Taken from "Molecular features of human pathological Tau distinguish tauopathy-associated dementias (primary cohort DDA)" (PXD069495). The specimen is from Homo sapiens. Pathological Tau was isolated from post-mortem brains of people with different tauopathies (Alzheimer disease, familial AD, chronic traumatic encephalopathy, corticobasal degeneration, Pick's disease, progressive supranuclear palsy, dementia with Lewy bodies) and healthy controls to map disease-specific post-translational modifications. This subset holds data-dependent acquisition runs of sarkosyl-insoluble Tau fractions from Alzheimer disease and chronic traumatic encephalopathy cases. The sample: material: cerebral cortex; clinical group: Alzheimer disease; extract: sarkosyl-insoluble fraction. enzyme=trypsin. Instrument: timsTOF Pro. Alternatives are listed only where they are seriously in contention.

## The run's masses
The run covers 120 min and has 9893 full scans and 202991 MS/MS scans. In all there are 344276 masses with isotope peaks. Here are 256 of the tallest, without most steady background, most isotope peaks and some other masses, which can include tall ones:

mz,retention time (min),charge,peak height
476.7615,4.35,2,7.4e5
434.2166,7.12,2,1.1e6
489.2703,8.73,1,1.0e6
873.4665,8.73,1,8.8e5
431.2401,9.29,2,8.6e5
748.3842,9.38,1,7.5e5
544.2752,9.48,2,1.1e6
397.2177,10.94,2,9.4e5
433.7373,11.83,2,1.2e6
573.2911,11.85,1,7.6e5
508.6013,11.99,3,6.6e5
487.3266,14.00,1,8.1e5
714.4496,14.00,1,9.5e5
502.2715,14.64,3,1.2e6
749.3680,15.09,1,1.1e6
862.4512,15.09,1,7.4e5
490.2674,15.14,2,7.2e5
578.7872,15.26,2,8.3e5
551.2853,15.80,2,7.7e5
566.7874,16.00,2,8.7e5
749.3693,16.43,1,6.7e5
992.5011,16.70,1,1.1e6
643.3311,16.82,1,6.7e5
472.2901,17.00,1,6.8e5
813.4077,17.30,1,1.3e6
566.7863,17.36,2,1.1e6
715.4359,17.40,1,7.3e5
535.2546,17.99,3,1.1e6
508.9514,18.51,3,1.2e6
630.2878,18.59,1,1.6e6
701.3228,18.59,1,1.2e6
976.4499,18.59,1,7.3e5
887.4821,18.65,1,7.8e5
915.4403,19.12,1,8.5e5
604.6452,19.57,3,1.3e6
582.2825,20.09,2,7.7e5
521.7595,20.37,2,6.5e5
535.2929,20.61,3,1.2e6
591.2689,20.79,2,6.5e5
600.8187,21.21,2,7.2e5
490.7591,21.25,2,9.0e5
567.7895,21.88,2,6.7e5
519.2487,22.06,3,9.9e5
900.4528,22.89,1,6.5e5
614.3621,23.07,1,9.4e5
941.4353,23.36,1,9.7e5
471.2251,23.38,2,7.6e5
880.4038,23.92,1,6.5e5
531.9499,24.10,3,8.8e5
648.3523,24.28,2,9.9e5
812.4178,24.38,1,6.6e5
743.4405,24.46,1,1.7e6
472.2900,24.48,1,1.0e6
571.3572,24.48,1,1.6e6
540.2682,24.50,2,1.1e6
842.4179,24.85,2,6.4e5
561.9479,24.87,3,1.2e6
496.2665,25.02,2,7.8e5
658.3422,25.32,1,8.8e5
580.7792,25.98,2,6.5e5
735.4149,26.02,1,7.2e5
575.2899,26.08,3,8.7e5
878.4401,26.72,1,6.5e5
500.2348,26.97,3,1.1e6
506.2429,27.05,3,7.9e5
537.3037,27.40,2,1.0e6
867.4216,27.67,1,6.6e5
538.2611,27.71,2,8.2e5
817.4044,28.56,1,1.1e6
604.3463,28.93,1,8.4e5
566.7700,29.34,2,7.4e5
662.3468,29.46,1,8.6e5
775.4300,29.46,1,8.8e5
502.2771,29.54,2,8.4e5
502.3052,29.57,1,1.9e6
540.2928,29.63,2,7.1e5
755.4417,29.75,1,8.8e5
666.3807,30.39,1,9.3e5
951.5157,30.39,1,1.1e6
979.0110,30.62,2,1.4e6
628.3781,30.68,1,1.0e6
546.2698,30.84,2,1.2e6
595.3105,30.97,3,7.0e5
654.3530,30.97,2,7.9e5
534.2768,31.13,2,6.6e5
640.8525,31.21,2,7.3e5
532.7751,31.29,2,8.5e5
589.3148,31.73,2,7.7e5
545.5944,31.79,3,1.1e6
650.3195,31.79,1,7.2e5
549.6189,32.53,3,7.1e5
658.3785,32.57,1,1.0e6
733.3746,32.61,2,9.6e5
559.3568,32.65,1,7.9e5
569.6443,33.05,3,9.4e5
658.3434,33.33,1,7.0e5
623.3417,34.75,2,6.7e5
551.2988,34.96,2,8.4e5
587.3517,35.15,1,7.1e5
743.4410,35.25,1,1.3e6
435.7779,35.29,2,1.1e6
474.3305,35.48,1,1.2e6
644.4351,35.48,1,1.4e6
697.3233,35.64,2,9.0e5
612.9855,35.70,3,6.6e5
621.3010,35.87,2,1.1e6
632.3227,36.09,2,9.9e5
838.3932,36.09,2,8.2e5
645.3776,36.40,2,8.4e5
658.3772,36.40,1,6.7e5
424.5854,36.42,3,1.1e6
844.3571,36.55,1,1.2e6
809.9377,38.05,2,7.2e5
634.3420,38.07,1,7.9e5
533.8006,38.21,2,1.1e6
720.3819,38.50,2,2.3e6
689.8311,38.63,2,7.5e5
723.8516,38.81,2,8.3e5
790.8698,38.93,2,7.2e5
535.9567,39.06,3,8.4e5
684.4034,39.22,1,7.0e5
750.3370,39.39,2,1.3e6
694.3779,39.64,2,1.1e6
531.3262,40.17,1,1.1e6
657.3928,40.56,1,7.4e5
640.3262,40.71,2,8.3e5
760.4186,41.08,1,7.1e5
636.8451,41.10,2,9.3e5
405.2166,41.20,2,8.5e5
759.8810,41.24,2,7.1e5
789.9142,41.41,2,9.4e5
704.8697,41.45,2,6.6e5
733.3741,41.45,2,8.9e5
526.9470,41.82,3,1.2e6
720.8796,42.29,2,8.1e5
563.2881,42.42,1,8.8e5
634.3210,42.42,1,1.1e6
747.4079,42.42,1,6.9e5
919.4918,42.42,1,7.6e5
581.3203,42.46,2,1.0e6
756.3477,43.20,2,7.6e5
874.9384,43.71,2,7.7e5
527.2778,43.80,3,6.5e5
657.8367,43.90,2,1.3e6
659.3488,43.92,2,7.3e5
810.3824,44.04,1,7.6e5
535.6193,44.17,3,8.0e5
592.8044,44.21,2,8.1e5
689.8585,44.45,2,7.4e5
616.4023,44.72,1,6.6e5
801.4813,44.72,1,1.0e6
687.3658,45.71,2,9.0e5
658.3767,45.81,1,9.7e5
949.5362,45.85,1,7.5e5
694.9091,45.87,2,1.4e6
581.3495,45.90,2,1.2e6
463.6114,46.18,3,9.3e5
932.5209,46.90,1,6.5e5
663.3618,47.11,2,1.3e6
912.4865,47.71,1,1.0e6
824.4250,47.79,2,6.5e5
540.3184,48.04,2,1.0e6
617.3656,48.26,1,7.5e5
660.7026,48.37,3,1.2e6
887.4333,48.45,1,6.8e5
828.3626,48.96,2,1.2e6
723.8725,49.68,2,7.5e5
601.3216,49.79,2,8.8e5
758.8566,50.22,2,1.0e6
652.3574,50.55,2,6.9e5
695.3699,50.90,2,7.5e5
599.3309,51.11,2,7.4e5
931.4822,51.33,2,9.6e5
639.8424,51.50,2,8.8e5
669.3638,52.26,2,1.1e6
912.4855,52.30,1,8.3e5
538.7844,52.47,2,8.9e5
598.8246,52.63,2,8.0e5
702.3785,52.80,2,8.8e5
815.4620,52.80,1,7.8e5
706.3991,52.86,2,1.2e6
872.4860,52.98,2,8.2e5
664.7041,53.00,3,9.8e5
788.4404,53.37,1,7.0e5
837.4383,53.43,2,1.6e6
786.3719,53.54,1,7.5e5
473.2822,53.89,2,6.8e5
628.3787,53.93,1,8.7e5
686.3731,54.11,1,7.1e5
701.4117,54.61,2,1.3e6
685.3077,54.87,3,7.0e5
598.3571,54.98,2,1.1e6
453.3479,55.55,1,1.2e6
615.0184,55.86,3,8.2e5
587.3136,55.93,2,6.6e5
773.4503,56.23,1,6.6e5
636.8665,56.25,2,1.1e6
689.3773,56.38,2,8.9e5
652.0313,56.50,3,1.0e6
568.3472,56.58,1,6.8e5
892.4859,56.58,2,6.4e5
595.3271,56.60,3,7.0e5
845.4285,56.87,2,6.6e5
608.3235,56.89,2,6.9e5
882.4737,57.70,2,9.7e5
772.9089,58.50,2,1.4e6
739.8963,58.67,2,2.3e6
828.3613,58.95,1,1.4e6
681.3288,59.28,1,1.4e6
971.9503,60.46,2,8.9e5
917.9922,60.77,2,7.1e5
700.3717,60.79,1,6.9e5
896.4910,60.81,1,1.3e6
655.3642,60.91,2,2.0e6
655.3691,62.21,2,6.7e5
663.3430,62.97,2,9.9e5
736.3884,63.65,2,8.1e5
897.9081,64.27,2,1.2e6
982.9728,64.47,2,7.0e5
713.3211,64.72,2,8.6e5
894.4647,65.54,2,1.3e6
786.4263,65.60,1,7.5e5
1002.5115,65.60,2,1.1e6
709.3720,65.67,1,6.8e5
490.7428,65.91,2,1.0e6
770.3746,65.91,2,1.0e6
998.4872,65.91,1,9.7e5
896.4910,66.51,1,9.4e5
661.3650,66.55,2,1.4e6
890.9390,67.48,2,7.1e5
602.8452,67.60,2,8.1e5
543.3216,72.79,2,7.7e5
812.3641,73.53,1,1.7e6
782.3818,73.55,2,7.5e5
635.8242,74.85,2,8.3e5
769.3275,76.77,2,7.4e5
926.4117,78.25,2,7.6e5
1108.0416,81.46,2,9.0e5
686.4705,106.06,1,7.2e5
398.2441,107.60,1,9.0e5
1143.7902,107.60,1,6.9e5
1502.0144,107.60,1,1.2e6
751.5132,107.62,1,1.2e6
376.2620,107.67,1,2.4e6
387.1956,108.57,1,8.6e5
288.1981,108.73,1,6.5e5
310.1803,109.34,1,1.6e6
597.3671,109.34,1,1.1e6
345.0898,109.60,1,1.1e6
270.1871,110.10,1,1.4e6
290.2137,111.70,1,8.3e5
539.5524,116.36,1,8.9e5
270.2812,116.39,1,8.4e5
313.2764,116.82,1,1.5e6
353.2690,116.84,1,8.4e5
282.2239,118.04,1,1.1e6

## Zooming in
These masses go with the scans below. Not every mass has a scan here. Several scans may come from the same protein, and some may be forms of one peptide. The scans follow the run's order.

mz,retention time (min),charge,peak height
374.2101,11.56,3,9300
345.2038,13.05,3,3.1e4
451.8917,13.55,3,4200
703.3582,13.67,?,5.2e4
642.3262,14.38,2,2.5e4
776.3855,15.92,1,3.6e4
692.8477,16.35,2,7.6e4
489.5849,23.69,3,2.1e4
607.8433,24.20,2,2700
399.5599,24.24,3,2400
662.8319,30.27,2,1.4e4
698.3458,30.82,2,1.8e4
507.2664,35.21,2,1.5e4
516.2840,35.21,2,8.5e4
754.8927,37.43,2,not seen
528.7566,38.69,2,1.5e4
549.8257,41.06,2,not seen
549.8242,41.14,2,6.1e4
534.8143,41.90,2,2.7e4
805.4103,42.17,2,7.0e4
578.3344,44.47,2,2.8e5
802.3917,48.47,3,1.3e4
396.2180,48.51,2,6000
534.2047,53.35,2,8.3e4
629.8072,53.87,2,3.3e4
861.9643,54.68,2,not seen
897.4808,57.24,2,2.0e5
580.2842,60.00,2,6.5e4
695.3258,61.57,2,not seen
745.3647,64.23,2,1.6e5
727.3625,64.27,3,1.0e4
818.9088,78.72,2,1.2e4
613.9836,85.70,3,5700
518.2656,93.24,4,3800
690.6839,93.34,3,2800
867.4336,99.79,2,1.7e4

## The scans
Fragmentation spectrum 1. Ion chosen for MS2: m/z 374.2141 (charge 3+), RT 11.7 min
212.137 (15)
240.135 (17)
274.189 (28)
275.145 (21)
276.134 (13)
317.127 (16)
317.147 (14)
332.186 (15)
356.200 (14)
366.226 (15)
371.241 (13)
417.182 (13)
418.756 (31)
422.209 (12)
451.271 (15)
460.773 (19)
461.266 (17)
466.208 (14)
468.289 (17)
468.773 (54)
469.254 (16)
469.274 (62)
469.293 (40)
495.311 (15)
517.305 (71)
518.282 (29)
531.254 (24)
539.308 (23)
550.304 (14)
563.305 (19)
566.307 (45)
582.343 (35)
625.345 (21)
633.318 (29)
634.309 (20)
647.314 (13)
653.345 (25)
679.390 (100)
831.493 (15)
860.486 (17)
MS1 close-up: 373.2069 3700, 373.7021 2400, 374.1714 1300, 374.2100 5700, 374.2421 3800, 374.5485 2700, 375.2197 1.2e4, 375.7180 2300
Leading candidate: SPTRPNPPVR
Assignment confidence: 99%
Protein: Dihydropyrimidinase-related protein 3 (DPYSL3, Q14195)
Ion assignments: y2 274.19 | y3 371.24 | y4-NH3 451.27 | y4 468.29 | y8^2 468.77 | TRPN internal 469.25 | y8^2+i 469.27 | y9^2 517.31 | PTRPN internal 566.31 | y5 582.34 | a6 625.35 | b6 653.35 | y6 679.39

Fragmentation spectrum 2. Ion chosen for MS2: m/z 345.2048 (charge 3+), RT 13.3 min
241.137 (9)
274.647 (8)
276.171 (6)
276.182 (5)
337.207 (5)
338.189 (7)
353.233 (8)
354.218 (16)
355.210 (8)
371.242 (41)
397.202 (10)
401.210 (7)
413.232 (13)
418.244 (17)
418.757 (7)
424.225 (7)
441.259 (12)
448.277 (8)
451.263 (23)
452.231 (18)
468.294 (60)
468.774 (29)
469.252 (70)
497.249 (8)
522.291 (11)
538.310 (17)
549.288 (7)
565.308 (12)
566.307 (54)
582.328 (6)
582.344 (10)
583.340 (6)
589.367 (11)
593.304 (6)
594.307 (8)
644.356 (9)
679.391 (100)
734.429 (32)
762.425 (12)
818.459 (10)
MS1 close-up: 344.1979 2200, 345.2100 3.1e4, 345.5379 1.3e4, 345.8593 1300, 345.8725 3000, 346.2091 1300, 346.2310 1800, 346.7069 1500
Relative to scan 1, this peptide measures about 87.03 Da lighter. The peaks in common include scan 1's y3, y4, y6 and y8^2. Moved by the same mass: scan 1's b6 to 566.31 (b5 here).
Leading candidate: PTRPNPPVR
Assignment confidence: 99%
Protein: Dihydropyrimidinase-related protein 3 (DPYSL3, Q14195)
Ion assignments: y3-H2O 353.23 | y3-NH3 354.22 | b3 355.21 | y3 371.24 | y4-NH3 451.26 | y4 468.29 | y8^2 468.77 | TRPN internal 469.25 | a5 538.31 | y5-NH3 565.31 | b5 566.31 | y6 679.39 | y7-NH3 818.46

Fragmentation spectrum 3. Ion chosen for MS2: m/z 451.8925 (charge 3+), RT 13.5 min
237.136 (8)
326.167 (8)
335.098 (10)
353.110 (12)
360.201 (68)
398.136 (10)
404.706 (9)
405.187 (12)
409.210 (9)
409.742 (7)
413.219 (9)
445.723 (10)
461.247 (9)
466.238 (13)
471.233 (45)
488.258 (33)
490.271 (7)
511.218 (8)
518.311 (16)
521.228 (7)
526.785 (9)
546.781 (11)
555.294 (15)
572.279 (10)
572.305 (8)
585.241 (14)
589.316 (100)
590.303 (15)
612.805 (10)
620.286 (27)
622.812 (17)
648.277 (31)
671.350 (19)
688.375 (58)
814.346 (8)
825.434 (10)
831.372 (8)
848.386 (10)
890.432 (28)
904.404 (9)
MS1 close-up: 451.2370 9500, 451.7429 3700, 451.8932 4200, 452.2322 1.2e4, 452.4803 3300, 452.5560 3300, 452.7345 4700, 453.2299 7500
Leading candidate: EDGNLHVTQGAGR
Assignment confidence: 99%
Protein: Dihydropyrimidinase-related protein 3 (DPYSL3, Q14195)
Ion assignments: HV internal 237.14 | y4 360.20 | b4-H2O 398.14 | y8-NH3^2 404.71 | y8^2 413.22 | y9-NH3^2 461.25 | HVTQ internal 466.24 | y5-NH3 471.23 | y5 488.26 | b5-H2O 511.22 | y10^2 526.79 | y11-NH3^2 546.78 | y11^2 555.29 | y6-NH3 572.28 | y6 589.32 | y12^2 612.81 | b6-H2O 648.28 | y7-NH3 671.35 | y7 688.38 | y8 825.43 | b8-H2O 848.39

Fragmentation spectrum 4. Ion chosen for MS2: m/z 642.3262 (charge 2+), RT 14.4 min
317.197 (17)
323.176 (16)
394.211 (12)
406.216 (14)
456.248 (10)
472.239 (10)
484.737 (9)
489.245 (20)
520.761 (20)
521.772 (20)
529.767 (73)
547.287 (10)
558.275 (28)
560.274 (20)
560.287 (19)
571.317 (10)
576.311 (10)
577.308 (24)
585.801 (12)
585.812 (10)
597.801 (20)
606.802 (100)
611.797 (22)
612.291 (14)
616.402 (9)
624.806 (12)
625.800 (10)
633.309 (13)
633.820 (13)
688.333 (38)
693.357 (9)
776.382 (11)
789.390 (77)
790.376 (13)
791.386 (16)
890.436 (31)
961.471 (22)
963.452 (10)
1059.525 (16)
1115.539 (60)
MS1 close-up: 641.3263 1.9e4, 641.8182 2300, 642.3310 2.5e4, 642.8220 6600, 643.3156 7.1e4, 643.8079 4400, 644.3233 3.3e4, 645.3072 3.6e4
Leading candidate: APGPATTQAGDAAR
Assignment confidence: 99%
Protein: Synaptogyrin-3 (SYNGR3, O43761)
Ion assignments: y3 317.20 | b4 323.18 | b5 394.21 | y10-H2O^2 472.24 | y5 489.25 | y11-H2O^2 520.76 | y11^2 529.77 | y12^2 558.28 | y6 560.27 | y13-H2O^2 597.80 | y13^2 606.80 | prec-H2O^2 633.31 | prec-NH3^2 633.82 | y7 688.33 | y8 789.39 | y9 890.44 | y10 961.47 | y12 1115.54

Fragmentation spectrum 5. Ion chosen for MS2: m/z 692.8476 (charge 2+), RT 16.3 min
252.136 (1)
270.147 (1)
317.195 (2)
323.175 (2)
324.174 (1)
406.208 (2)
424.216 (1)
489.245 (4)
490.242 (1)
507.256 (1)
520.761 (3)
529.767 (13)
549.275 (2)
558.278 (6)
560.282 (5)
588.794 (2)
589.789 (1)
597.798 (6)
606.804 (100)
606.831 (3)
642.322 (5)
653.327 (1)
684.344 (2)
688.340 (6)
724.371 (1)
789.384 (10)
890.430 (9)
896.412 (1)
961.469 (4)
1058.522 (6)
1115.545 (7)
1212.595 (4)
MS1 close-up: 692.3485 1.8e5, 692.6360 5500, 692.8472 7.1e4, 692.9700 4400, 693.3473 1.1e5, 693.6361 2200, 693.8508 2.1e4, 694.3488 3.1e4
Against scan 4, the neutral mass is about 101.04 Da heavier. Recurring here: that scan's y7, y8, y9, y10, y11^2, y12, y12^2 and y13^2. Shifted by that mass: that scan's b4 to 424.22 (b5 here).
Leading candidate: TAPGPATTQAGDAAR
Assignment confidence: 99%
Protein: Synaptogyrin-3 (SYNGR3, O43761)
Ion assignments: b3-H2O 252.14 | b3 270.15 | y3 317.20 | APGP internal 323.18 | b5-H2O 406.21 | b5 424.22 | y5 489.25 | y11-H2O^2 520.76 | y11^2 529.77 | y12-H2O^2 549.28 | y12^2 558.28 | y6 560.28 | y13-H2O^2 597.80 | y13^2 606.80 | y14^2 642.32 | prec-NH3^2 684.34 | y7 688.34 | y8 789.38 | y9 890.43 | y10 961.47 | y11 1058.52 | y12 1115.55 | y13 1212.60

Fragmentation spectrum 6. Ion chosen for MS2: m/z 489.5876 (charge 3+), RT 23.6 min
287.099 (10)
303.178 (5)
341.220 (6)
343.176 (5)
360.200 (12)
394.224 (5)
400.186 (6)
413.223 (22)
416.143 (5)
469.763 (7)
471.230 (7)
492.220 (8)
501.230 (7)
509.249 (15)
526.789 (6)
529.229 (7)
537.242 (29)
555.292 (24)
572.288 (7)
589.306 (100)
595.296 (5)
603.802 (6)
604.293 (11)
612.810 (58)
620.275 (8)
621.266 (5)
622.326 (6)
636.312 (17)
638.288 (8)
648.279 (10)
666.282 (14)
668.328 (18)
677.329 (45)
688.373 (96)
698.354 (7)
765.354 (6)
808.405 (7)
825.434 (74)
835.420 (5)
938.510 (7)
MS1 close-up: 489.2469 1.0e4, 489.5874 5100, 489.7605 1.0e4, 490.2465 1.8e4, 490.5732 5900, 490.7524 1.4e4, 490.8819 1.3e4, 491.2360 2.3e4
Against scan 3, this peptide measures about 113.09 Da heavier. Shared peaks include scan 3's y4, y6, y7, y8, y8^2, y10^2, y11^2 and y12^2.
Leading candidate: LEDGNLHVTQGAGR
Assignment confidence: 99%
Protein: Dihydropyrimidinase-related protein 3 (DPYSL3, Q14195)
Ion assignments: DGN internal 287.10 | y3 303.18 | y4-NH3 343.18 | y4 360.20 | DGNL internal 400.19 | y8^2 413.22 | EDGN internal 416.14 | y9^2 469.76 | y5-NH3 471.23 | a5 501.23 | y10^2 526.79 | b5 529.23 | y11^2 555.29 | y6-NH3 572.29 | y6 589.31 | y12-H2O^2 603.80 | y12-NH3^2 604.29 | y12^2 612.81 | y13-H2O^2 668.33 | y13^2 677.33 | y7 688.37 | y8-NH3 808.41 | y8 825.43 | y9 938.51

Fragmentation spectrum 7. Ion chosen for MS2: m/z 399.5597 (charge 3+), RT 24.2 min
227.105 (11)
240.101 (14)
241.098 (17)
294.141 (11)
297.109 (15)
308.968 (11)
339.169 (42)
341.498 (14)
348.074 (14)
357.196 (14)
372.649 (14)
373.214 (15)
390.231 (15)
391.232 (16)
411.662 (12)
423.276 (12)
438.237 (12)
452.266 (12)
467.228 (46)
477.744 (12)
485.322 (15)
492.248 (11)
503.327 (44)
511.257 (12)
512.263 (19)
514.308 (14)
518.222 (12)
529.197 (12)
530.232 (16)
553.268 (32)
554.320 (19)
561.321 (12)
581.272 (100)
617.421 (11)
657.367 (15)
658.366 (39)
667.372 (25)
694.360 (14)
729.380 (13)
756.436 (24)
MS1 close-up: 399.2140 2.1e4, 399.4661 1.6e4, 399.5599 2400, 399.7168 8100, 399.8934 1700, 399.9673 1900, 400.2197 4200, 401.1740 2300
Leading candidate: no confident match

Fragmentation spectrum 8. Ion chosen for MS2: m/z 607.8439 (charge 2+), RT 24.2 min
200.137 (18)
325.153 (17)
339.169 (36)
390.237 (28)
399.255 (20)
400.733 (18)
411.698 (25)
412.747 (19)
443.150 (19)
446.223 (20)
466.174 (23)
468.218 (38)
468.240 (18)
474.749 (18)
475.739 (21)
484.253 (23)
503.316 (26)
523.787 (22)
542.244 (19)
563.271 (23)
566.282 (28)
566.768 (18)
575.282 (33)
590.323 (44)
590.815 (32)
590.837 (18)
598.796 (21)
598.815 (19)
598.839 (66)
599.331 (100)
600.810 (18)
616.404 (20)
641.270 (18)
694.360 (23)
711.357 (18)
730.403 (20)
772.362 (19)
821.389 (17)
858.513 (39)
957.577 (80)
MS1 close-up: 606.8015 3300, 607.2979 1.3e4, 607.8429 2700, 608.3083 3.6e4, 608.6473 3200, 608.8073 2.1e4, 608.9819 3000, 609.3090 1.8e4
Leading candidate: QEVQNLIKDK
Assignment confidence: 99%
Protein: Dihydropyrimidinase-related protein 3 (DPYSL3, Q14195)
Ion assignments: b3-H2O 339.17 | y3 390.24 | b4-NH3 468.22 | y4 503.32 | prec-H2O^2 598.84 | prec-NH3^2 599.33 | y5 616.40 | b6-H2O 694.36 | y7 858.51 | y8 957.58

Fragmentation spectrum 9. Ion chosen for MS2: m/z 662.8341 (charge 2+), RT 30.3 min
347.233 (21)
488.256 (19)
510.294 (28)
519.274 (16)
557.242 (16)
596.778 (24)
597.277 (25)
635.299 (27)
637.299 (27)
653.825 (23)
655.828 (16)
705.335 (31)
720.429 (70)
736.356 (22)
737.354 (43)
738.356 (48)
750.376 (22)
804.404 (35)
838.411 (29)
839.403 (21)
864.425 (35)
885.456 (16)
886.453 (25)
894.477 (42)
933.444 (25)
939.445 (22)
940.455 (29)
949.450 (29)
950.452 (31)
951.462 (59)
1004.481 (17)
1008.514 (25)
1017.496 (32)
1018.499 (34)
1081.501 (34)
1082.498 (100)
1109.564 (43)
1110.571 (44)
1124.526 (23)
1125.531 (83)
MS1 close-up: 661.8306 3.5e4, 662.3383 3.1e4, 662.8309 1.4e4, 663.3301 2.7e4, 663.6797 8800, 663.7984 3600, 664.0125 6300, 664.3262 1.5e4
Leading candidate: SQTNC[Propionamide]PLYVTK
Assignment confidence: 99%
Protein: Dihydropyrimidinase-related protein 3 (DPYSL3, Q14195)
Ion assignments: y3 347.23 | y4 510.29 | prec-H2O^2 653.83 | y6 720.43 | y7 894.48 | y8 1008.51 | y9 1109.56 | y9+i 1110.57

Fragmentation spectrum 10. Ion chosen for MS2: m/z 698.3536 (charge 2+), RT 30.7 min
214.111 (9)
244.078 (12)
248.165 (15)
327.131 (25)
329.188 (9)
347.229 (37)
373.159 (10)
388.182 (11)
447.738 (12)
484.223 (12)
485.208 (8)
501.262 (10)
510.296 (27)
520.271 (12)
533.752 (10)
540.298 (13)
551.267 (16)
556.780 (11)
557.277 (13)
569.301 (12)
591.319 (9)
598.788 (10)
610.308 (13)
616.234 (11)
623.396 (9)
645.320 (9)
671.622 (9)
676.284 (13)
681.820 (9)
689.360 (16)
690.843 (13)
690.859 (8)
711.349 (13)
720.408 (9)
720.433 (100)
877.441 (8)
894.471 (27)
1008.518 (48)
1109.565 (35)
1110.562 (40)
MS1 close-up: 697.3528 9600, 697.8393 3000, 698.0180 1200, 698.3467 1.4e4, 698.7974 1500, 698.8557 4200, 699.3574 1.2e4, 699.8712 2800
Against scan 9, the neutral mass is about 71.04 Da heavier. Recurring here: that scan's y3, y4, y6, y7, y8 and y9.
Leading candidate: ASQTNC[Propionamide]PLYVTK
Assignment confidence: 99%
Protein: Dihydropyrimidinase-related protein 3 (DPYSL3, Q14195)
Ion assignments: y2 248.17 | y3 347.23 | b4 388.18 | y7^2 447.74 | b5-H2O 484.22 | b5-NH3 485.21 | y4 510.30 | y10-H2O^2 610.31 | b6 676.28 | y6 720.43 | y7-NH3 877.44 | y7 894.47 | y8 1008.52 | y9 1109.57 | y9+i 1110.56

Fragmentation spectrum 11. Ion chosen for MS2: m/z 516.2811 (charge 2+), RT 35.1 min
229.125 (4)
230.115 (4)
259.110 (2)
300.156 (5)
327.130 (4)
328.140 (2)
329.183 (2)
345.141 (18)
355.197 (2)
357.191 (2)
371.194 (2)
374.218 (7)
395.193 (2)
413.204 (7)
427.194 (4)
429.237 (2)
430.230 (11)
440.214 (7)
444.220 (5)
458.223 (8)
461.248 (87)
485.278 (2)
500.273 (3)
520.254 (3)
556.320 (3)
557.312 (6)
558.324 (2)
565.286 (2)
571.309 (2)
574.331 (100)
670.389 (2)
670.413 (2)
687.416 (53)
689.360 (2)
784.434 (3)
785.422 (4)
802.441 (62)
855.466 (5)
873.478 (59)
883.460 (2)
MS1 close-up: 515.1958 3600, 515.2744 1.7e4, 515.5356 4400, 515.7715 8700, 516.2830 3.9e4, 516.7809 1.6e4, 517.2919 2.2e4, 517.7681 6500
Leading candidate: SAADLISQAR
Assignment confidence: 99%
Protein: Dihydropyrimidinase-related protein 3 (DPYSL3, Q14195)
Ion assignments: b3 230.12 | ADL internal 300.16 | b4-H2O 327.13 | ISQ internal 329.18 | b4 345.14 | y3-NH3 357.19 | AADL internal 371.19 | y3 374.22 | DLIS internal 429.24 | a5 430.23 | b5-H2O 440.21 | y4-NH3 444.22 | b5 458.22 | y4 461.25 | y5-H2O 556.32 | b6 571.31 | y5 574.33 | y6-NH3 670.39 | y6 687.42 | y7-H2O 784.43 | y7-NH3 785.42 | y7 802.44 | y8-H2O 855.47 | y8 873.48

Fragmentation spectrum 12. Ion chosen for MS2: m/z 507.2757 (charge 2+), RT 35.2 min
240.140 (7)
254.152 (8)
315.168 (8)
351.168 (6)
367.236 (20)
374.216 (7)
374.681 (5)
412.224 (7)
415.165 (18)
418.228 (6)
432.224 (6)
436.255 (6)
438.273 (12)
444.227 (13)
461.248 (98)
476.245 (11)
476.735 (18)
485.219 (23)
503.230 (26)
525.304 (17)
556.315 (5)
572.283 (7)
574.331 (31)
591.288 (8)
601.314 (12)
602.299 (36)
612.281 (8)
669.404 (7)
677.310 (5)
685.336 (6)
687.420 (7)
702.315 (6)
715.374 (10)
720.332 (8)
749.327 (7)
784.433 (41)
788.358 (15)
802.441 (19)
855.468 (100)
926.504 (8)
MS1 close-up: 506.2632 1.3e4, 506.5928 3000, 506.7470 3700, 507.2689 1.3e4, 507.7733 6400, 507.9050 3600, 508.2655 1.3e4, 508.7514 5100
Compared with scan 11, this peptide measures about 18.01 Da lighter. Recurring here: scan 11's y3, y4, y5 and y6. Moved by the same mass: that scan's y7 to 784.43, y8 to 855.47.
Leading candidate: SAAD[Dehydrated]LISQAR
Assignment confidence: 85%
Protein: Dihydropyrimidinase-related protein 3 (DPYSL3, Q14195)
Ion assignments: y3 374.22 | y4-NH3 444.23 | y4 461.25 | y5-H2O 556.32 | y5 574.33 | y6-H2O 669.40 | y6 687.42 | y7 784.43 | y8 855.47 | y9 926.50

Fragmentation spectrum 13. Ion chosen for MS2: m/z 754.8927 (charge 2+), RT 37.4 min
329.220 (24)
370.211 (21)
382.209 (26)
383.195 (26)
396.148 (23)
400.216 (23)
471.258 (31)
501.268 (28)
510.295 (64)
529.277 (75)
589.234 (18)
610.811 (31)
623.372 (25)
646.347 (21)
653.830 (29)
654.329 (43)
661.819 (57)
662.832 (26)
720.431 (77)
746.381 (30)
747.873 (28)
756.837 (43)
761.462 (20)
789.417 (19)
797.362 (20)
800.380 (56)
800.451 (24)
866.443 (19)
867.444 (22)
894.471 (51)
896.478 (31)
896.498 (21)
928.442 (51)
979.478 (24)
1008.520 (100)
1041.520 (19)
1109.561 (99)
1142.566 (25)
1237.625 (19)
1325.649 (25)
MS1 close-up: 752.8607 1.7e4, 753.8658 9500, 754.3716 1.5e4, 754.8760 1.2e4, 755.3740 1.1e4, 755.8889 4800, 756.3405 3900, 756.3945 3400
Compared with scan 10, this peptide measures about 113.08 Da heavier. Shared peaks include that scan's y4, y6, y7, y8 and y9. Moved by the same mass: that scan's b4 to 501.27 (b5 here).
Leading candidate: IASQTNC[Propionamide]PLYVTK
Assignment confidence: 99%
Protein: Dihydropyrimidinase-related protein 3 (DPYSL3, Q14195)
Ion assignments: y3-H2O 329.22 | b4-H2O 382.21 | b4-NH3 383.20 | b4 400.22 | b5 501.27 | y4 510.30 | y10-NH3^2 610.81 | y5 623.37 | y11-H2O^2 653.83 | y11-NH3^2 654.33 | y11^2 662.83 | y6 720.43 | prec-NH3^2 746.38 | y7 894.47 | y8 1008.52 | y9 1109.56 | y10 1237.63

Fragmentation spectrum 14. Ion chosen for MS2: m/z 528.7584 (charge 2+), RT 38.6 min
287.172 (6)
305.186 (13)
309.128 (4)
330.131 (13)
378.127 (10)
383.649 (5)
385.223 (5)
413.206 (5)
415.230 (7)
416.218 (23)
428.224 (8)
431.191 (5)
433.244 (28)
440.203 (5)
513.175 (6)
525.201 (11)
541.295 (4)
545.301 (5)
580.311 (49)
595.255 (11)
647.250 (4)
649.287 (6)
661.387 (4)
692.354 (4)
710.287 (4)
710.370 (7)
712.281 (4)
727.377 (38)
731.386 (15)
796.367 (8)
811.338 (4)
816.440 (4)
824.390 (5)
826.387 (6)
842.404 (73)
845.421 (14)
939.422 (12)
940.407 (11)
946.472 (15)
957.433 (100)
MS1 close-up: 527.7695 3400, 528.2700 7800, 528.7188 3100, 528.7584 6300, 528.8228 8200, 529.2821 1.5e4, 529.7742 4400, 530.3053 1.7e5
Leading candidate: VDDFFQGTK
Assignment confidence: 99%
Protein: Dihydropyrimidinase-related protein 3 (DPYSL3, Q14195)
Ion assignments: y3-H2O 287.17 | y3 305.19 | b3 330.13 | y4-H2O 415.23 | y4-NH3 416.22 | y4 433.24 | DDFF internal 525.20 | y5 580.31 | y6 727.38 | y7-H2O 824.39 | y7 842.40 | y8-H2O 939.42 | y8-NH3 940.41 | y8 957.43

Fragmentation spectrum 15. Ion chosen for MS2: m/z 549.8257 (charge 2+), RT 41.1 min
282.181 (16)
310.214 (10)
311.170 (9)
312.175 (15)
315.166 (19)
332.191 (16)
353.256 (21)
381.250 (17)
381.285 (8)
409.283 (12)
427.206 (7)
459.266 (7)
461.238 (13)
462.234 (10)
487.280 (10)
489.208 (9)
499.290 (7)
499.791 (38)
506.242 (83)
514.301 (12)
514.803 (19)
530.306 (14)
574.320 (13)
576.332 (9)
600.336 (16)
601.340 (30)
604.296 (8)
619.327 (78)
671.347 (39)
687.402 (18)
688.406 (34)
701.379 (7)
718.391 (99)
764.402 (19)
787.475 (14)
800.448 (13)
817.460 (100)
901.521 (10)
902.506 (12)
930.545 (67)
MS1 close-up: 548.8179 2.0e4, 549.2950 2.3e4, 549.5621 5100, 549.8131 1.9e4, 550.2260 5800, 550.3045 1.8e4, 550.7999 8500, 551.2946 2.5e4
Leading candidate: APLVVIC[Propionamide]QGK
Assignment confidence: 99%
Protein: Dihydropyrimidinase-related protein 3 (DPYSL3, Q14195)
Ion assignments: b3 282.18 | PLV internal 310.21 | y3-NH3 315.17 | y3 332.19 | a4 353.26 | b4 381.25 | PLVV internal 409.28 | y4-NH3 489.21 | y4 506.24 | y9^2 514.30 | y5 619.33 | y6 718.39 | y7 817.46 | y8 930.55

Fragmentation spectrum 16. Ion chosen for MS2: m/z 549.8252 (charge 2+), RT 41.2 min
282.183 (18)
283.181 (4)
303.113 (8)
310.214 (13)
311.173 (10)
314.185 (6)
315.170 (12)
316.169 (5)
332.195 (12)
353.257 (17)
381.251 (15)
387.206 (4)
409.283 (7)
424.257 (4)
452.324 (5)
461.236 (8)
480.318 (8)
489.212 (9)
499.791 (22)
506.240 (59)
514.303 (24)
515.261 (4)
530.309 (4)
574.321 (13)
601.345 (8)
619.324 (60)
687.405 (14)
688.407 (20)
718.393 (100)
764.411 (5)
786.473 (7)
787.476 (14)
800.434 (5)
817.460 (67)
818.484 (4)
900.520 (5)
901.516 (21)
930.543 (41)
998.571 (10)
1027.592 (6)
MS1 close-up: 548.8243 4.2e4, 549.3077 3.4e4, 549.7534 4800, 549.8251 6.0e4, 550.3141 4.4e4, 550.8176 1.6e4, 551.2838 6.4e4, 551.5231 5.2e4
Same precursor as scan 15 and at about the same time. Shared peaks include that scan's b4, y3, y4, y5, y6, y7, y8 and y9^2.
Leading candidate: APLVVIC[Propionamide]QGK
Assignment confidence: 99%
Protein: Dihydropyrimidinase-related protein 3 (DPYSL3, Q14195)
Ion assignments: b3 282.18 | C[Propionamide]Q internal 303.11 | PLV internal 310.21 | y3-H2O 314.19 | y3-NH3 315.17 | y3 332.20 | a4 353.26 | b4 381.25 | VIC[Propionamide] internal 387.21 | PLVV internal 409.28 | a5 452.32 | b5 480.32 | y4-NH3 489.21 | y4 506.24 | y9^2 514.30 | VIC[Propionamide]Q internal 515.26 | y5 619.32 | y6 718.39 | y7-NH3 800.43 | y7 817.46 | y8 930.54 | y9 1027.59

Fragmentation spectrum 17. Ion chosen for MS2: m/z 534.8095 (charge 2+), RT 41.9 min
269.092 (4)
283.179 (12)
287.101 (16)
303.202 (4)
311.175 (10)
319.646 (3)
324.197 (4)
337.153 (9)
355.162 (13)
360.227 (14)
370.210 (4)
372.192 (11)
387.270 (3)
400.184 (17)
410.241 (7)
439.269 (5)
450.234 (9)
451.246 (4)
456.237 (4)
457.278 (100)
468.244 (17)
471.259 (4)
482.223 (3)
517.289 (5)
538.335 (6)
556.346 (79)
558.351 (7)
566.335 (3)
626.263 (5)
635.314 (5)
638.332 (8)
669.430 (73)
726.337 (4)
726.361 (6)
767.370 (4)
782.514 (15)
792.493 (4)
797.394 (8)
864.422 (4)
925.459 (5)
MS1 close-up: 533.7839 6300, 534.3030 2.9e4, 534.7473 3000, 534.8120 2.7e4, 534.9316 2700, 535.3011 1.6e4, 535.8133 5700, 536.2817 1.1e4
Leading candidate: GDNLIVPGGVK
Assignment confidence: 99%
Protein: Dihydropyrimidinase-related protein 3 (DPYSL3, Q14195)
Ion assignments: b3-H2O 269.09 | b3 287.10 | y3 303.20 | y4 360.23 | a4 372.19 | b4 400.18 | y5 457.28 | y6 556.35 | y7 669.43 | y8 782.51

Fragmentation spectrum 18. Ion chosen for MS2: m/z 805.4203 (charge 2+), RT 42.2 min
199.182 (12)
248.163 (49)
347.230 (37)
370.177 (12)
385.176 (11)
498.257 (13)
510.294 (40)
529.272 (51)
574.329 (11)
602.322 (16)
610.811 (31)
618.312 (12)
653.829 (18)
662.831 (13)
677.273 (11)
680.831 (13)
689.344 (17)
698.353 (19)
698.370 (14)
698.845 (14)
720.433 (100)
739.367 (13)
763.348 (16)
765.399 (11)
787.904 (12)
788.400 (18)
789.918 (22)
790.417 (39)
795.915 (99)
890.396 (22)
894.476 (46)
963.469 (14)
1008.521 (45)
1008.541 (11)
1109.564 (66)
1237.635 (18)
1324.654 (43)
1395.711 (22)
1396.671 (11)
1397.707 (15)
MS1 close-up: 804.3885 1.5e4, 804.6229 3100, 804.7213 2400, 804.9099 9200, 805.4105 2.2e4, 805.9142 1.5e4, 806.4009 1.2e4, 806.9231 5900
Compared with scan 13, the neutral mass is about 101.06 Da heavier. Recurring here: that scan's y4, y6, y7, y8, y9, y10 and y11^2. Moved by the same mass: scan 13's b5 to 602.32 (b6 here).
Leading candidate: TIASQTNC[Propionamide]PLYVTK
Assignment confidence: 99%
Protein: Dihydropyrimidinase-related protein 3 (DPYSL3, Q14195)
Ion assignments: y2 248.16 | y3 347.23 | y4 510.29 | PLYVT internal 574.33 | b6 602.32 | y10-NH3^2 610.81 | y11-H2O^2 653.83 | y11^2 662.83 | y12-H2O^2 689.34 | y12^2 698.35 | y6 720.43 | b8 890.40 | y7 894.48 | y8 1008.52 | y9 1109.56 | y10 1237.64 | y11 1324.65 | y12 1395.71

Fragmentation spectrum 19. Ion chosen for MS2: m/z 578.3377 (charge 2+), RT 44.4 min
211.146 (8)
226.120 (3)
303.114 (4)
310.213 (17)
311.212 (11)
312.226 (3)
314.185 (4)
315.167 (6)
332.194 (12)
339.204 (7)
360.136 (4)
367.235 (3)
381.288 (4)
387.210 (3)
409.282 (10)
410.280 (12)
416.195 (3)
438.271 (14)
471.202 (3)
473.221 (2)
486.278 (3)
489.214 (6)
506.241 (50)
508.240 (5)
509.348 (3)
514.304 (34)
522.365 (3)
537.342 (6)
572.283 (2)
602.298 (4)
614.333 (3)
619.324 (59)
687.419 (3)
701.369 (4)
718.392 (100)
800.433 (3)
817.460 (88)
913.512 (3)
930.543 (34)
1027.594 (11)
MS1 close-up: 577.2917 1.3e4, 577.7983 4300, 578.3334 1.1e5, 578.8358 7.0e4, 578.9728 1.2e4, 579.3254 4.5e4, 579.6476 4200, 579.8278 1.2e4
Against scan 15, the neutral mass is about 57.02 Da heavier. Shared peaks include that scan's y3, y4, y5, y6, y7, y8 and y9^2. Shifted by that mass: scan 15's b3 to 339.20 (b4 here), b4 to 438.27 (b5 here).
Leading candidate: GAPLVVIC[Propionamide]QGK
Assignment confidence: 99%
Protein: Dihydropyrimidinase-related protein 3 (DPYSL3, Q14195)
Ion assignments: PL internal 211.15 | b3 226.12 | C[Propionamide]Q internal 303.11 | PLV internal 310.21 | LVV internal 312.23 | y3-H2O 314.19 | y3-NH3 315.17 | y3 332.19 | b4 339.20 | C[Propionamide]QG internal 360.14 | VIC[Propionamide] internal 387.21 | PLVV internal 409.28 | a5 410.28 | IC[Propionamide]Q internal 416.20 | b5 438.27 | IC[Propionamide]QG internal 473.22 | VVIC[Propionamide] internal 486.28 | y4-NH3 489.21 | y4 506.24 | a6 509.35 | y9^2 514.30 | PLVVI internal 522.37 | b6 537.34 | y5-NH3 602.30 | y5 619.32 | y6-NH3 701.37 | y6 718.39 | y7-NH3 800.43 | y7 817.46 | y8-NH3 913.51 | y8 930.54 | y9 1027.59

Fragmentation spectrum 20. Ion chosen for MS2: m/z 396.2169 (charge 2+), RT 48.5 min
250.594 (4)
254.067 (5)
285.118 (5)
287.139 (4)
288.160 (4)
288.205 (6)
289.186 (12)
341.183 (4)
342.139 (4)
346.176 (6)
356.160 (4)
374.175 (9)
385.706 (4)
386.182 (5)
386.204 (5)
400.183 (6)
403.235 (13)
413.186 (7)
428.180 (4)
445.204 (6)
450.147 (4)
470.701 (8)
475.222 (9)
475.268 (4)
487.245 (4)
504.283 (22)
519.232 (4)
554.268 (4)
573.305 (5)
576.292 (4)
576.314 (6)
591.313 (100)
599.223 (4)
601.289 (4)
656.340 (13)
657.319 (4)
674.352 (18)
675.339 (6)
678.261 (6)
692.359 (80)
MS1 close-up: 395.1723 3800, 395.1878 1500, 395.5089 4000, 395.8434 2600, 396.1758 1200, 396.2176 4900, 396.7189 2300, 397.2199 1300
Leading candidate: VTSTNAAK
Assignment confidence: 99%
Protein: Dihydropyrimidinase-related protein 3 (DPYSL3, Q14195) (or a close relative)
Ion assignments: TNA internal 287.14 | b3 288.16 | y3 289.19 | y4-NH3 386.20 | y4 403.24 | y5-NH3 487.25 | y5 504.28 | y6-H2O 573.31 | y6 591.31 | y7-H2O 674.35 | y7-NH3 675.34 | y7 692.36

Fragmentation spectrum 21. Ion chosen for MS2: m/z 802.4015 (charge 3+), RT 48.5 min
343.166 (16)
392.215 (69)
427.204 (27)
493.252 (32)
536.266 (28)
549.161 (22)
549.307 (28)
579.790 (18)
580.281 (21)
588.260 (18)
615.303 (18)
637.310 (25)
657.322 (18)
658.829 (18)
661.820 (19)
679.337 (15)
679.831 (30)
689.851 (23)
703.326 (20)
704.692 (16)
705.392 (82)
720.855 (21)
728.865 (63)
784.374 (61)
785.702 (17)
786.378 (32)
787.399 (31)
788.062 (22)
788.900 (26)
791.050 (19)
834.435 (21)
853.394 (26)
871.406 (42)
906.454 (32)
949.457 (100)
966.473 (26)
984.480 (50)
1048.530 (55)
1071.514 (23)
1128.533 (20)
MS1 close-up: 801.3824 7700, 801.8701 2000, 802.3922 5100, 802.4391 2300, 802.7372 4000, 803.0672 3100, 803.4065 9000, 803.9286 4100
Leading candidate: NLHQSGFSLSGTQVDEGVR[Deamidated]SASK
Assignment confidence: 90%
Protein: Dihydropyrimidinase-related protein 3 (DPYSL3, Q14195)
Ion assignments: y4 392.22 | b8-H2O^2 427.20 | b4 493.25 | b10^2 536.27 | y5 549.31 | y11-H2O^2 579.79 | b5 580.28 | b12^2 615.30 | b6 637.31 | y13-H2O^2 658.83 | b13^2 679.34 | y7 705.39 | b14^2 728.87 | b7 784.37 | b15^2 786.38 | y8 834.44 | b8-H2O 853.39 | b8 871.41 | y9 949.46 | b9-H2O 966.47 | b9 984.48 | y10 1048.53 | b10 1071.51 | b11 1128.53

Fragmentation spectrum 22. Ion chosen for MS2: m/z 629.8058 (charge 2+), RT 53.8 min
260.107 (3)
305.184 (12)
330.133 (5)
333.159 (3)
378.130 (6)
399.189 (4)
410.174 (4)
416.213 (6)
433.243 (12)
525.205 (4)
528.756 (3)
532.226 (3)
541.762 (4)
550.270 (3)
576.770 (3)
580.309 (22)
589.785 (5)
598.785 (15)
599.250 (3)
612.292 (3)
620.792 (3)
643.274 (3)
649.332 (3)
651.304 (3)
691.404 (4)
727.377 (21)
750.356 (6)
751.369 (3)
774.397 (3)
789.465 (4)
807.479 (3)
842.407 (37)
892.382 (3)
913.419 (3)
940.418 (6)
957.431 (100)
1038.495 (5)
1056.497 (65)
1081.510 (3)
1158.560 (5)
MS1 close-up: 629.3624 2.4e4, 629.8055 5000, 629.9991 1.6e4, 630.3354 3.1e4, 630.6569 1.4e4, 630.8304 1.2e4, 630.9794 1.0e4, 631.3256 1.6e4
Against scan 14, this peptide measures about 202.09 Da heavier. Shared peaks include scan 14's y3, y4, y5, y6, y7 and y8. Moved by the same mass: that scan's b3 to 532.23 (b5 here).
Leading candidate: TTVDDFFQGTK
Assignment confidence: 99%
Protein: Dihydropyrimidinase-related protein 3 (DPYSL3, Q14195)
Ion assignments: y3 305.18 | VDD internal 330.13 | FQG internal 333.16 | DDF internal 378.13 | b4-H2O 399.19 | DFF internal 410.17 | y4-NH3 416.21 | y4 433.24 | y9^2 528.76 | b5 532.23 | y5 580.31 | prec-H2O^2 620.79 | y6 727.38 | y7 842.41 | y8-NH3 940.42 | y8 957.43 | y9-H2O 1038.50 | y9 1056.50

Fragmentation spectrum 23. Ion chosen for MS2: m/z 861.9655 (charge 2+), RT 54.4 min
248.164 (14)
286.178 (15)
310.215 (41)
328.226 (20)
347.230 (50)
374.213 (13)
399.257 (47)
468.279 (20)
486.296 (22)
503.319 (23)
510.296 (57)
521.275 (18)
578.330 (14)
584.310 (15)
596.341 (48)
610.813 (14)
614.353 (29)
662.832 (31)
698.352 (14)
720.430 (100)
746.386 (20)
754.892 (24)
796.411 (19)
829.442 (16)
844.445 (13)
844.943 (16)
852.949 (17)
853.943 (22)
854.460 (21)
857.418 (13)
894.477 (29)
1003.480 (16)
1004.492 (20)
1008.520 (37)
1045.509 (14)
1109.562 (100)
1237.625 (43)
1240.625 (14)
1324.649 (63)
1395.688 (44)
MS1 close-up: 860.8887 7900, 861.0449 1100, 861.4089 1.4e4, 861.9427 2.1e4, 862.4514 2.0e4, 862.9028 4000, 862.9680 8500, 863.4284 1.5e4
Against scan 18, this peptide measures about 113.09 Da heavier. Shared peaks include scan 18's y7, y8, y9, y10, y11, y11^2, y12 and y12^2. Shifted by that mass: scan 18's b8 to 1003.48 (b9 here).
Leading candidate: ITIASQTNC[Propionamide]PLYVTK
Assignment confidence: 99%
Protein: Dihydropyrimidinase-related protein 3 (DPYSL3, Q14195)
Ion assignments: y2 248.16 | TIA internal 286.18 | b3-H2O 310.22 | b3 328.23 | y3 347.23 | b4 399.26 | b5-H2O 468.28 | b5 486.30 | y4 510.30 | b6-H2O 596.34 | b6 614.35 | y11^2 662.83 | y12^2 698.35 | y6 720.43 | y13-NH3^2 746.39 | y13^2 754.89 | y14-H2O^2 796.41 | b8 829.44 | prec-H2O^2 852.95 | y7 894.48 | b9 1003.48 | b9+i 1004.49 | y8 1008.52 | y9 1109.56 | y10 1237.63 | y11 1324.65 | y12 1395.69

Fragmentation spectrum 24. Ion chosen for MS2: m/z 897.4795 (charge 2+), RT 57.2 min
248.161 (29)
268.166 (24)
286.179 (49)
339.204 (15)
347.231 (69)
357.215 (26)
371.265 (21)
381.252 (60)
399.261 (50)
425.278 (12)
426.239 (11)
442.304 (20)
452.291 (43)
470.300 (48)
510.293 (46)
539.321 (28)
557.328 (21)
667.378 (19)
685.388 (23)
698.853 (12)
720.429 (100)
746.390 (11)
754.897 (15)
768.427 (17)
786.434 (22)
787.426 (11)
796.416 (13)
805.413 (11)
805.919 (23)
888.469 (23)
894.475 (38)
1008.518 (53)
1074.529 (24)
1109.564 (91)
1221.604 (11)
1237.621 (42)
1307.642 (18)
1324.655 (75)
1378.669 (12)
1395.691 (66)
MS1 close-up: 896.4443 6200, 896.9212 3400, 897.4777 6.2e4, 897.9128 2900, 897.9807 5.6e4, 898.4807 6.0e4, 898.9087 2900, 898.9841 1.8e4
Against scan 23, the neutral mass is about 71.03 Da heavier. The peaks in common include scan 23's y6, y7, y8, y9, y10, y11, y12 and y13^2. Moved by the same mass: that scan's b3 to 399.26 (b4 here), b5 to 557.33 (b6 here), b6 to 685.39 (b7 here), b9 to 1074.53 (b10 here).
Leading candidate: AITIASQTNC[Propionamide]PLYVTK
Assignment confidence: 99%
Protein: Dihydropyrimidinase-related protein 3 (DPYSL3, Q14195)
Ion assignments: y2 248.16 | b3-H2O 268.17 | b3 286.18 | y3 347.23 | a4 371.27 | b4-H2O 381.25 | b4 399.26 | a5 442.30 | b5-H2O 452.29 | b5 470.30 | y4 510.29 | b6-H2O 539.32 | b6 557.33 | b7-H2O 667.38 | b7 685.39 | y6 720.43 | y13-NH3^2 746.39 | y13^2 754.90 | b8-H2O 768.43 | b8 786.43 | y14-H2O^2 796.42 | y14^2 805.41 | prec-H2O^2 888.47 | y7 894.48 | y8 1008.52 | b10 1074.53 | y9 1109.56 | y10 1237.62 | y11-NH3 1307.64 | y11 1324.66 | y12-NH3 1378.67 | y12 1395.69

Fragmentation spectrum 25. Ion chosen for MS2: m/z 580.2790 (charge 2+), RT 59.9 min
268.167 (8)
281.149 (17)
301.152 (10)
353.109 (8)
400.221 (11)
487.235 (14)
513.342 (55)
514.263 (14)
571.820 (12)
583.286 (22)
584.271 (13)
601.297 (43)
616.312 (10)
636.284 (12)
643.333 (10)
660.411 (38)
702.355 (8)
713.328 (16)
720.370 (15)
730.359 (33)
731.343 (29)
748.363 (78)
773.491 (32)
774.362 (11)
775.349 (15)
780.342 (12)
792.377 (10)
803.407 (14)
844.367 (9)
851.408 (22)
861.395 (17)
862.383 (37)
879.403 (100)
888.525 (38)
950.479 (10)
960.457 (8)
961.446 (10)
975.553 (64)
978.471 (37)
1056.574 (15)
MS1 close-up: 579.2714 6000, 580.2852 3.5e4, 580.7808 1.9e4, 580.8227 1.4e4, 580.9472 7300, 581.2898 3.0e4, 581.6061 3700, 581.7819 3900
Leading candidate: DKGVNSFMVY
Assignment confidence: 99%
Protein: Dihydropyrimidinase-related protein 3 (DPYSL3, Q14195)
Ion assignments: y2 281.15 | b3 301.15 | b4 400.22 | b5 514.26 | b6-H2O 583.29 | b6-NH3 584.27 | b6 601.30 | a7 720.37 | b7-H2O 730.36 | b7-NH3 731.34 | b7 748.36 | a8 851.41 | b8-H2O 861.40 | b8-NH3 862.38 | b8 879.40 | a9 950.48 | b9-H2O 960.46 | b9-NH3 961.45 | b9 978.47

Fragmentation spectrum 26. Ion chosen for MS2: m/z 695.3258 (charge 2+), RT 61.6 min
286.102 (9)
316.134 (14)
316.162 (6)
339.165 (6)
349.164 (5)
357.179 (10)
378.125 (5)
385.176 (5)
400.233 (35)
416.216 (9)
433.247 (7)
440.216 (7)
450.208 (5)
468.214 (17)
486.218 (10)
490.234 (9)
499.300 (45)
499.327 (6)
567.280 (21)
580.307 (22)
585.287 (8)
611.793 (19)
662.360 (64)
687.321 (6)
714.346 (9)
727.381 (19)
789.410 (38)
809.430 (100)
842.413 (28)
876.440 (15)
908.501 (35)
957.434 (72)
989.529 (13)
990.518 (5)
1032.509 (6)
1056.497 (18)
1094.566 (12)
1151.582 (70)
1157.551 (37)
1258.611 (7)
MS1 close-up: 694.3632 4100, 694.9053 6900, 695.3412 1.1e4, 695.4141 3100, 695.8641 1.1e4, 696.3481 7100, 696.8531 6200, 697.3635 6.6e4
Against scan 22, the neutral mass is about 131.04 Da heavier. The peaks in common include scan 22's y4, y5, y6, y7, y8 and y9.
Leading candidate: MTTVDDFFQGTK
Assignment confidence: 99%
Protein: Dihydropyrimidinase-related protein 3 (DPYSL3, Q14195)
Ion assignments: b3-H2O 316.13 | y4-NH3 416.22 | y4 433.25 | y5 580.31 | y6 727.38 | y7 842.41 | y8 957.43 | y9 1056.50 | y10 1157.55 | y11 1258.61

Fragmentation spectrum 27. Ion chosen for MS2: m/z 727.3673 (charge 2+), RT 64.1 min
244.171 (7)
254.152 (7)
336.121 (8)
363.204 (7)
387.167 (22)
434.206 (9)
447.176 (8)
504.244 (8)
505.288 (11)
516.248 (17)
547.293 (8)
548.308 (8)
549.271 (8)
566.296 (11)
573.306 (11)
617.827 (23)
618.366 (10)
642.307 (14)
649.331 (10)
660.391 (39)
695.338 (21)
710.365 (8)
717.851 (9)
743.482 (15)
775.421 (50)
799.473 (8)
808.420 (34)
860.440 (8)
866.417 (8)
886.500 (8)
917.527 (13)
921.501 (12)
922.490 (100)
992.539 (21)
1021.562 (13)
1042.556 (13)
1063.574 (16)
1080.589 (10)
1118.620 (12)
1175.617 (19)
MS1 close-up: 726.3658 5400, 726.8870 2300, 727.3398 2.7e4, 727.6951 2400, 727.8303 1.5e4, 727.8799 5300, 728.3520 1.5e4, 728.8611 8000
Leading candidate: YDGPVFDLTTTPK
Assignment confidence: 99%
Protein: Dihydropyrimidinase-related protein 3 (DPYSL3, Q14195)
Ion assignments: GPV internal 254.15 | b3 336.12 | y6 660.39 | y7 775.42 | y8 922.49 | y9 1021.56 | y10 1118.62 | y11 1175.62

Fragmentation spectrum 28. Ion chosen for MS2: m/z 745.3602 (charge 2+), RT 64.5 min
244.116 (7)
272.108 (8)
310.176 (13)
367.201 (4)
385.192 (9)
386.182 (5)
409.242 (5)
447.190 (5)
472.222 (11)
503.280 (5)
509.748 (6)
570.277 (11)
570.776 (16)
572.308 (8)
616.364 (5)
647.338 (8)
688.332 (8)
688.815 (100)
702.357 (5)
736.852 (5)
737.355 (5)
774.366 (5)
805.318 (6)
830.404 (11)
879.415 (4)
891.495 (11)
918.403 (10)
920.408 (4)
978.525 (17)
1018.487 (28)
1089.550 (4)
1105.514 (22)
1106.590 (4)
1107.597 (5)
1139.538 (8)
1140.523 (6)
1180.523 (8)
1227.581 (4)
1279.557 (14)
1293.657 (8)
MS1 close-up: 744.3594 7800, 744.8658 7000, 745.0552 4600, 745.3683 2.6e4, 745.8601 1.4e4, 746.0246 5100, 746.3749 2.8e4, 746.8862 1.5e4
Leading candidate: IPC[Propionamide]SPFSDYVYK
Assignment confidence: 99%
Protein: Dihydropyrimidinase-related protein 3 (DPYSL3, Q14195)
Ion assignments: PC[Propionamide] internal 272.11 | y2 310.18 | b3 385.19 | y3 409.24 | PFSD internal 447.19 | b4 472.22 | y8^2 509.75 | y4 572.31 | y11^2 688.82 | prec-NH3^2 736.85 | prec-NH3^2+i 737.36 | y6 774.37 | b8 918.40 | y8 1018.49 | y9 1105.51 | b10 1180.52 | y10 1279.56

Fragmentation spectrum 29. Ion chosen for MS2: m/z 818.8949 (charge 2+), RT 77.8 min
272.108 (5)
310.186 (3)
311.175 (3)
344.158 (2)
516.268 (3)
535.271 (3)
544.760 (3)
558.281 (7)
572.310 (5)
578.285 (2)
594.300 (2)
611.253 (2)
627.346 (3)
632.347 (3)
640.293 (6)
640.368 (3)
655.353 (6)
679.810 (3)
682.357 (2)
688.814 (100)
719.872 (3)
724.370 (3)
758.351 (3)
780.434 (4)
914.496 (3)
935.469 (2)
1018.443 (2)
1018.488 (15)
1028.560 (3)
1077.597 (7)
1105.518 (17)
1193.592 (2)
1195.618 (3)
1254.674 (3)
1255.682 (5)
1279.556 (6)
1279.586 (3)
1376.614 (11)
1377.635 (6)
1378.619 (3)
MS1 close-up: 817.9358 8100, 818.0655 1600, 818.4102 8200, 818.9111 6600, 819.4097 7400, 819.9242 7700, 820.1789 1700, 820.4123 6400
Compared with scan 28, the neutral mass is about 147.07 Da heavier. The peaks in common include scan 28's y4, y8, y9, y10 and y11^2.
Leading candidate: FIPC[Propionamide]SPFSDYVYK
Assignment confidence: 90%
Protein: Dihydropyrimidinase-related protein 3 (DPYSL3, Q14195)
Ion assignments: PC[Propionamide] internal 272.11 | y9-NH3^2 544.76 | y4 572.31 | y10^2 640.29 | y11-H2O^2 679.81 | y11^2 688.81 | y8 1018.49 | y9 1105.52 | y10 1279.56 | y11 1376.61

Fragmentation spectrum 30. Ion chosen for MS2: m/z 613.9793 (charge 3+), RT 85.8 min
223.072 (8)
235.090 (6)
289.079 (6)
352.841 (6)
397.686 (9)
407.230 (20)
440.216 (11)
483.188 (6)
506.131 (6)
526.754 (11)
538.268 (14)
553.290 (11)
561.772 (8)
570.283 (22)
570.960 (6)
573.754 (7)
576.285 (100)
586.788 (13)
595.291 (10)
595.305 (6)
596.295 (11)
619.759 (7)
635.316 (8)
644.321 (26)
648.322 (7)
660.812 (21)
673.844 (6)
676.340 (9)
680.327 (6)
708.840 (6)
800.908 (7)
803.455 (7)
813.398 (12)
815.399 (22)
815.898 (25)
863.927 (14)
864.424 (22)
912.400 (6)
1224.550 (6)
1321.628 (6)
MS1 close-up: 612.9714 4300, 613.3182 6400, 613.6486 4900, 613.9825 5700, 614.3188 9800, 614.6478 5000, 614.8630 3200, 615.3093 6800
Leading candidate: IPGGIDVHTHFQMPYK
Assignment confidence: 90%
Protein: Dihydropyrimidinase-related protein 3 (DPYSL3, Q14195)
Ion assignments: y3 407.23 | PGGID internal 440.22 | y4 538.27 | y15^3 576.29 | y10-H2O^2 635.32 | y10^2 644.32 | b13-NH3^2 708.84 | y6 813.40 | y14^2 815.40 | y14^2+i 815.90 | y15^2 863.93 | y15^2+i 864.42

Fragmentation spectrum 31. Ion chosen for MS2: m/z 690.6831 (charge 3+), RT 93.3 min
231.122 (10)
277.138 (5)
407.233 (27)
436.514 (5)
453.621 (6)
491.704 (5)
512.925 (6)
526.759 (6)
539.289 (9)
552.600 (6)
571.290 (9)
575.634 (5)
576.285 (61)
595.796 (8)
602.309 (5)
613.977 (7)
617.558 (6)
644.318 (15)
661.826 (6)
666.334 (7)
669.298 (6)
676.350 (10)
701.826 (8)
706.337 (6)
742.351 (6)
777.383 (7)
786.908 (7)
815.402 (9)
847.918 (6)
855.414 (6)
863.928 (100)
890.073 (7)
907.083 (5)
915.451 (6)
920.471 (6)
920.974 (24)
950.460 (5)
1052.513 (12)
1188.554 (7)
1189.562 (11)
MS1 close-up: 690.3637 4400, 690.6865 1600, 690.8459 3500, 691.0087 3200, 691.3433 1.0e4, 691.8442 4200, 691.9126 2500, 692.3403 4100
Compared with scan 30, the neutral mass is about 230.11 Da heavier. Shared peaks include scan 30's y3, y10^2, y14^2, y15^2 and y15^3.
Leading candidate: MVIPGGIDVHTHFQMPYK
Assignment confidence: 99%
Protein: Dihydropyrimidinase-related protein 3 (DPYSL3, Q14195)
Ion assignments: y3 407.23 | PGGIDV internal 539.29 | y15^3 576.29 | y10^2 644.32 | y5 666.33 | y14^2 815.40 | y15-NH3^2 855.41 | y15^2 863.93 | y16^2 920.47 | y7 950.46

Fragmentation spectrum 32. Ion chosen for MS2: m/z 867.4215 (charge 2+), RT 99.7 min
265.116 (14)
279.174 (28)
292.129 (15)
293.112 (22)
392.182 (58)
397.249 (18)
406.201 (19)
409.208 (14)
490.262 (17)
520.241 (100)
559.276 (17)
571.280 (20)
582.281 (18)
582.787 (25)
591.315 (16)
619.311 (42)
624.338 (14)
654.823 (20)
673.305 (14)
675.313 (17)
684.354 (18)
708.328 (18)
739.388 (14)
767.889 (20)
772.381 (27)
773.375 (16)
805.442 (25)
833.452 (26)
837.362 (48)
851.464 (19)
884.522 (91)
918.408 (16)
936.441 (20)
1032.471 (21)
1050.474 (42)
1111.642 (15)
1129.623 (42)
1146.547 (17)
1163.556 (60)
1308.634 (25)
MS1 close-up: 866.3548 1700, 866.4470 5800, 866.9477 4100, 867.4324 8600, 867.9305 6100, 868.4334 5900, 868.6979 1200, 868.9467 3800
Leading candidate: DLYQVSNTELYEIF
Assignment confidence: 90%
Protein: Dihydropyrimidinase-related protein 3 (DPYSL3, Q14195)
Ion assignments: y2 279.17 | b3 392.18 | b4 520.24 | y4 571.28 | a5 591.32 | b5 619.31 | y5 684.35 | b9-H2O 1032.47 | b9 1050.47 | b10-NH3 1146.55 | b10 1163.56

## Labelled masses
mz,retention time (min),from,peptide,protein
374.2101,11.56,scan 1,SPTRPNPPVR,DPYSL3
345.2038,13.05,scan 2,PTRPNPPVR,DPYSL3
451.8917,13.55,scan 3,EDGNLHVTQGAGR,DPYSL3
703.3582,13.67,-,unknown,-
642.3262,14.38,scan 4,APGPATTQAGDAAR,SYNGR3
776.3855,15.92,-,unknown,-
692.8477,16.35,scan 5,TAPGPATTQAGDAAR,SYNGR3
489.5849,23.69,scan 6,LEDGNLHVTQGAGR,DPYSL3
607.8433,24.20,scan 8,QEVQNLIKDK,DPYSL3
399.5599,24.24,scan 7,unknown,-
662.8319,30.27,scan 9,SQTNC[Propionamide]PLYVTK,DPYSL3
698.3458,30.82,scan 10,ASQTNC[Propionamide]PLYVTK,DPYSL3
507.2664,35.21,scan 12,SAAD[Dehydrated]LISQAR,DPYSL3
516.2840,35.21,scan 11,SAADLISQAR,DPYSL3
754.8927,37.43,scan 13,IASQTNC[Propionamide]PLYVTK,DPYSL3
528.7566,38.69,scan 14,VDDFFQGTK,DPYSL3
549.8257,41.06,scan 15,APLVVIC[Propionamide]QGK,DPYSL3
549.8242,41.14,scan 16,APLVVIC[Propionamide]QGK,DPYSL3
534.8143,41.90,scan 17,GDNLIVPGGVK,DPYSL3
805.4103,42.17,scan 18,TIASQTNC[Propionamide]PLYVTK,DPYSL3
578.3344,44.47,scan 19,GAPLVVIC[Propionamide]QGK,DPYSL3
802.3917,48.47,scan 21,NLHQSGFSLSGTQVDEGVR[Deamidated]SASK,DPYSL3
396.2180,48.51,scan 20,VTSTNAAK,DPYSL3 (or a close relative)
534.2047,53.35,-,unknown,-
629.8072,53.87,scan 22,TTVDDFFQGTK,DPYSL3
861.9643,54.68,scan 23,ITIASQTNC[Propionamide]PLYVTK,DPYSL3
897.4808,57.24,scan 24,AITIASQTNC[Propionamide]PLYVTK,DPYSL3
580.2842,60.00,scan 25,DKGVNSFMVY,DPYSL3
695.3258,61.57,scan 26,MTTVDDFFQGTK,DPYSL3
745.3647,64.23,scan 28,IPC[Propionamide]SPFSDYVYK,DPYSL3
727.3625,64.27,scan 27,YDGPVFDLTTTPK,DPYSL3
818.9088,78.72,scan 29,FIPC[Propionamide]SPFSDYVYK,DPYSL3
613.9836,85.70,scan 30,IPGGIDVHTHFQMPYK,DPYSL3
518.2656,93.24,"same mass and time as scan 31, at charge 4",MVIPGGIDVHTHFQMPYK,DPYSL3
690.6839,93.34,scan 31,MVIPGGIDVHTHFQMPYK,DPYSL3
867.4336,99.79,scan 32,DLYQVSNTELYEIF,DPYSL3

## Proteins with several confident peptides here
- Scans 1, 2, 3, 6, 8, 9, 10, 11, 12, 13, 14, 15, 16, 17, 18, 19, 20, 21, 22, 23, 24, 25, 26, 27, 28, 29, 30, 31 and 32: 27 peptides of Dihydropyrimidinase-related protein 3 (DPYSL3, Q14195). These scans cover residues 46-56, 64-81, 83-94, 150-167, 172-185, 239-254, 259-268, 383-390, 441-451, 454-480, 499-511 and 522-554 of its 570 residues. 1 of the peptides could also come from a close relative.
- Scans 4 and 5: 2 peptides of Synaptogyrin-3 (SYNGR3, O43761). These scans cover residues 133-147 of its 229 residues.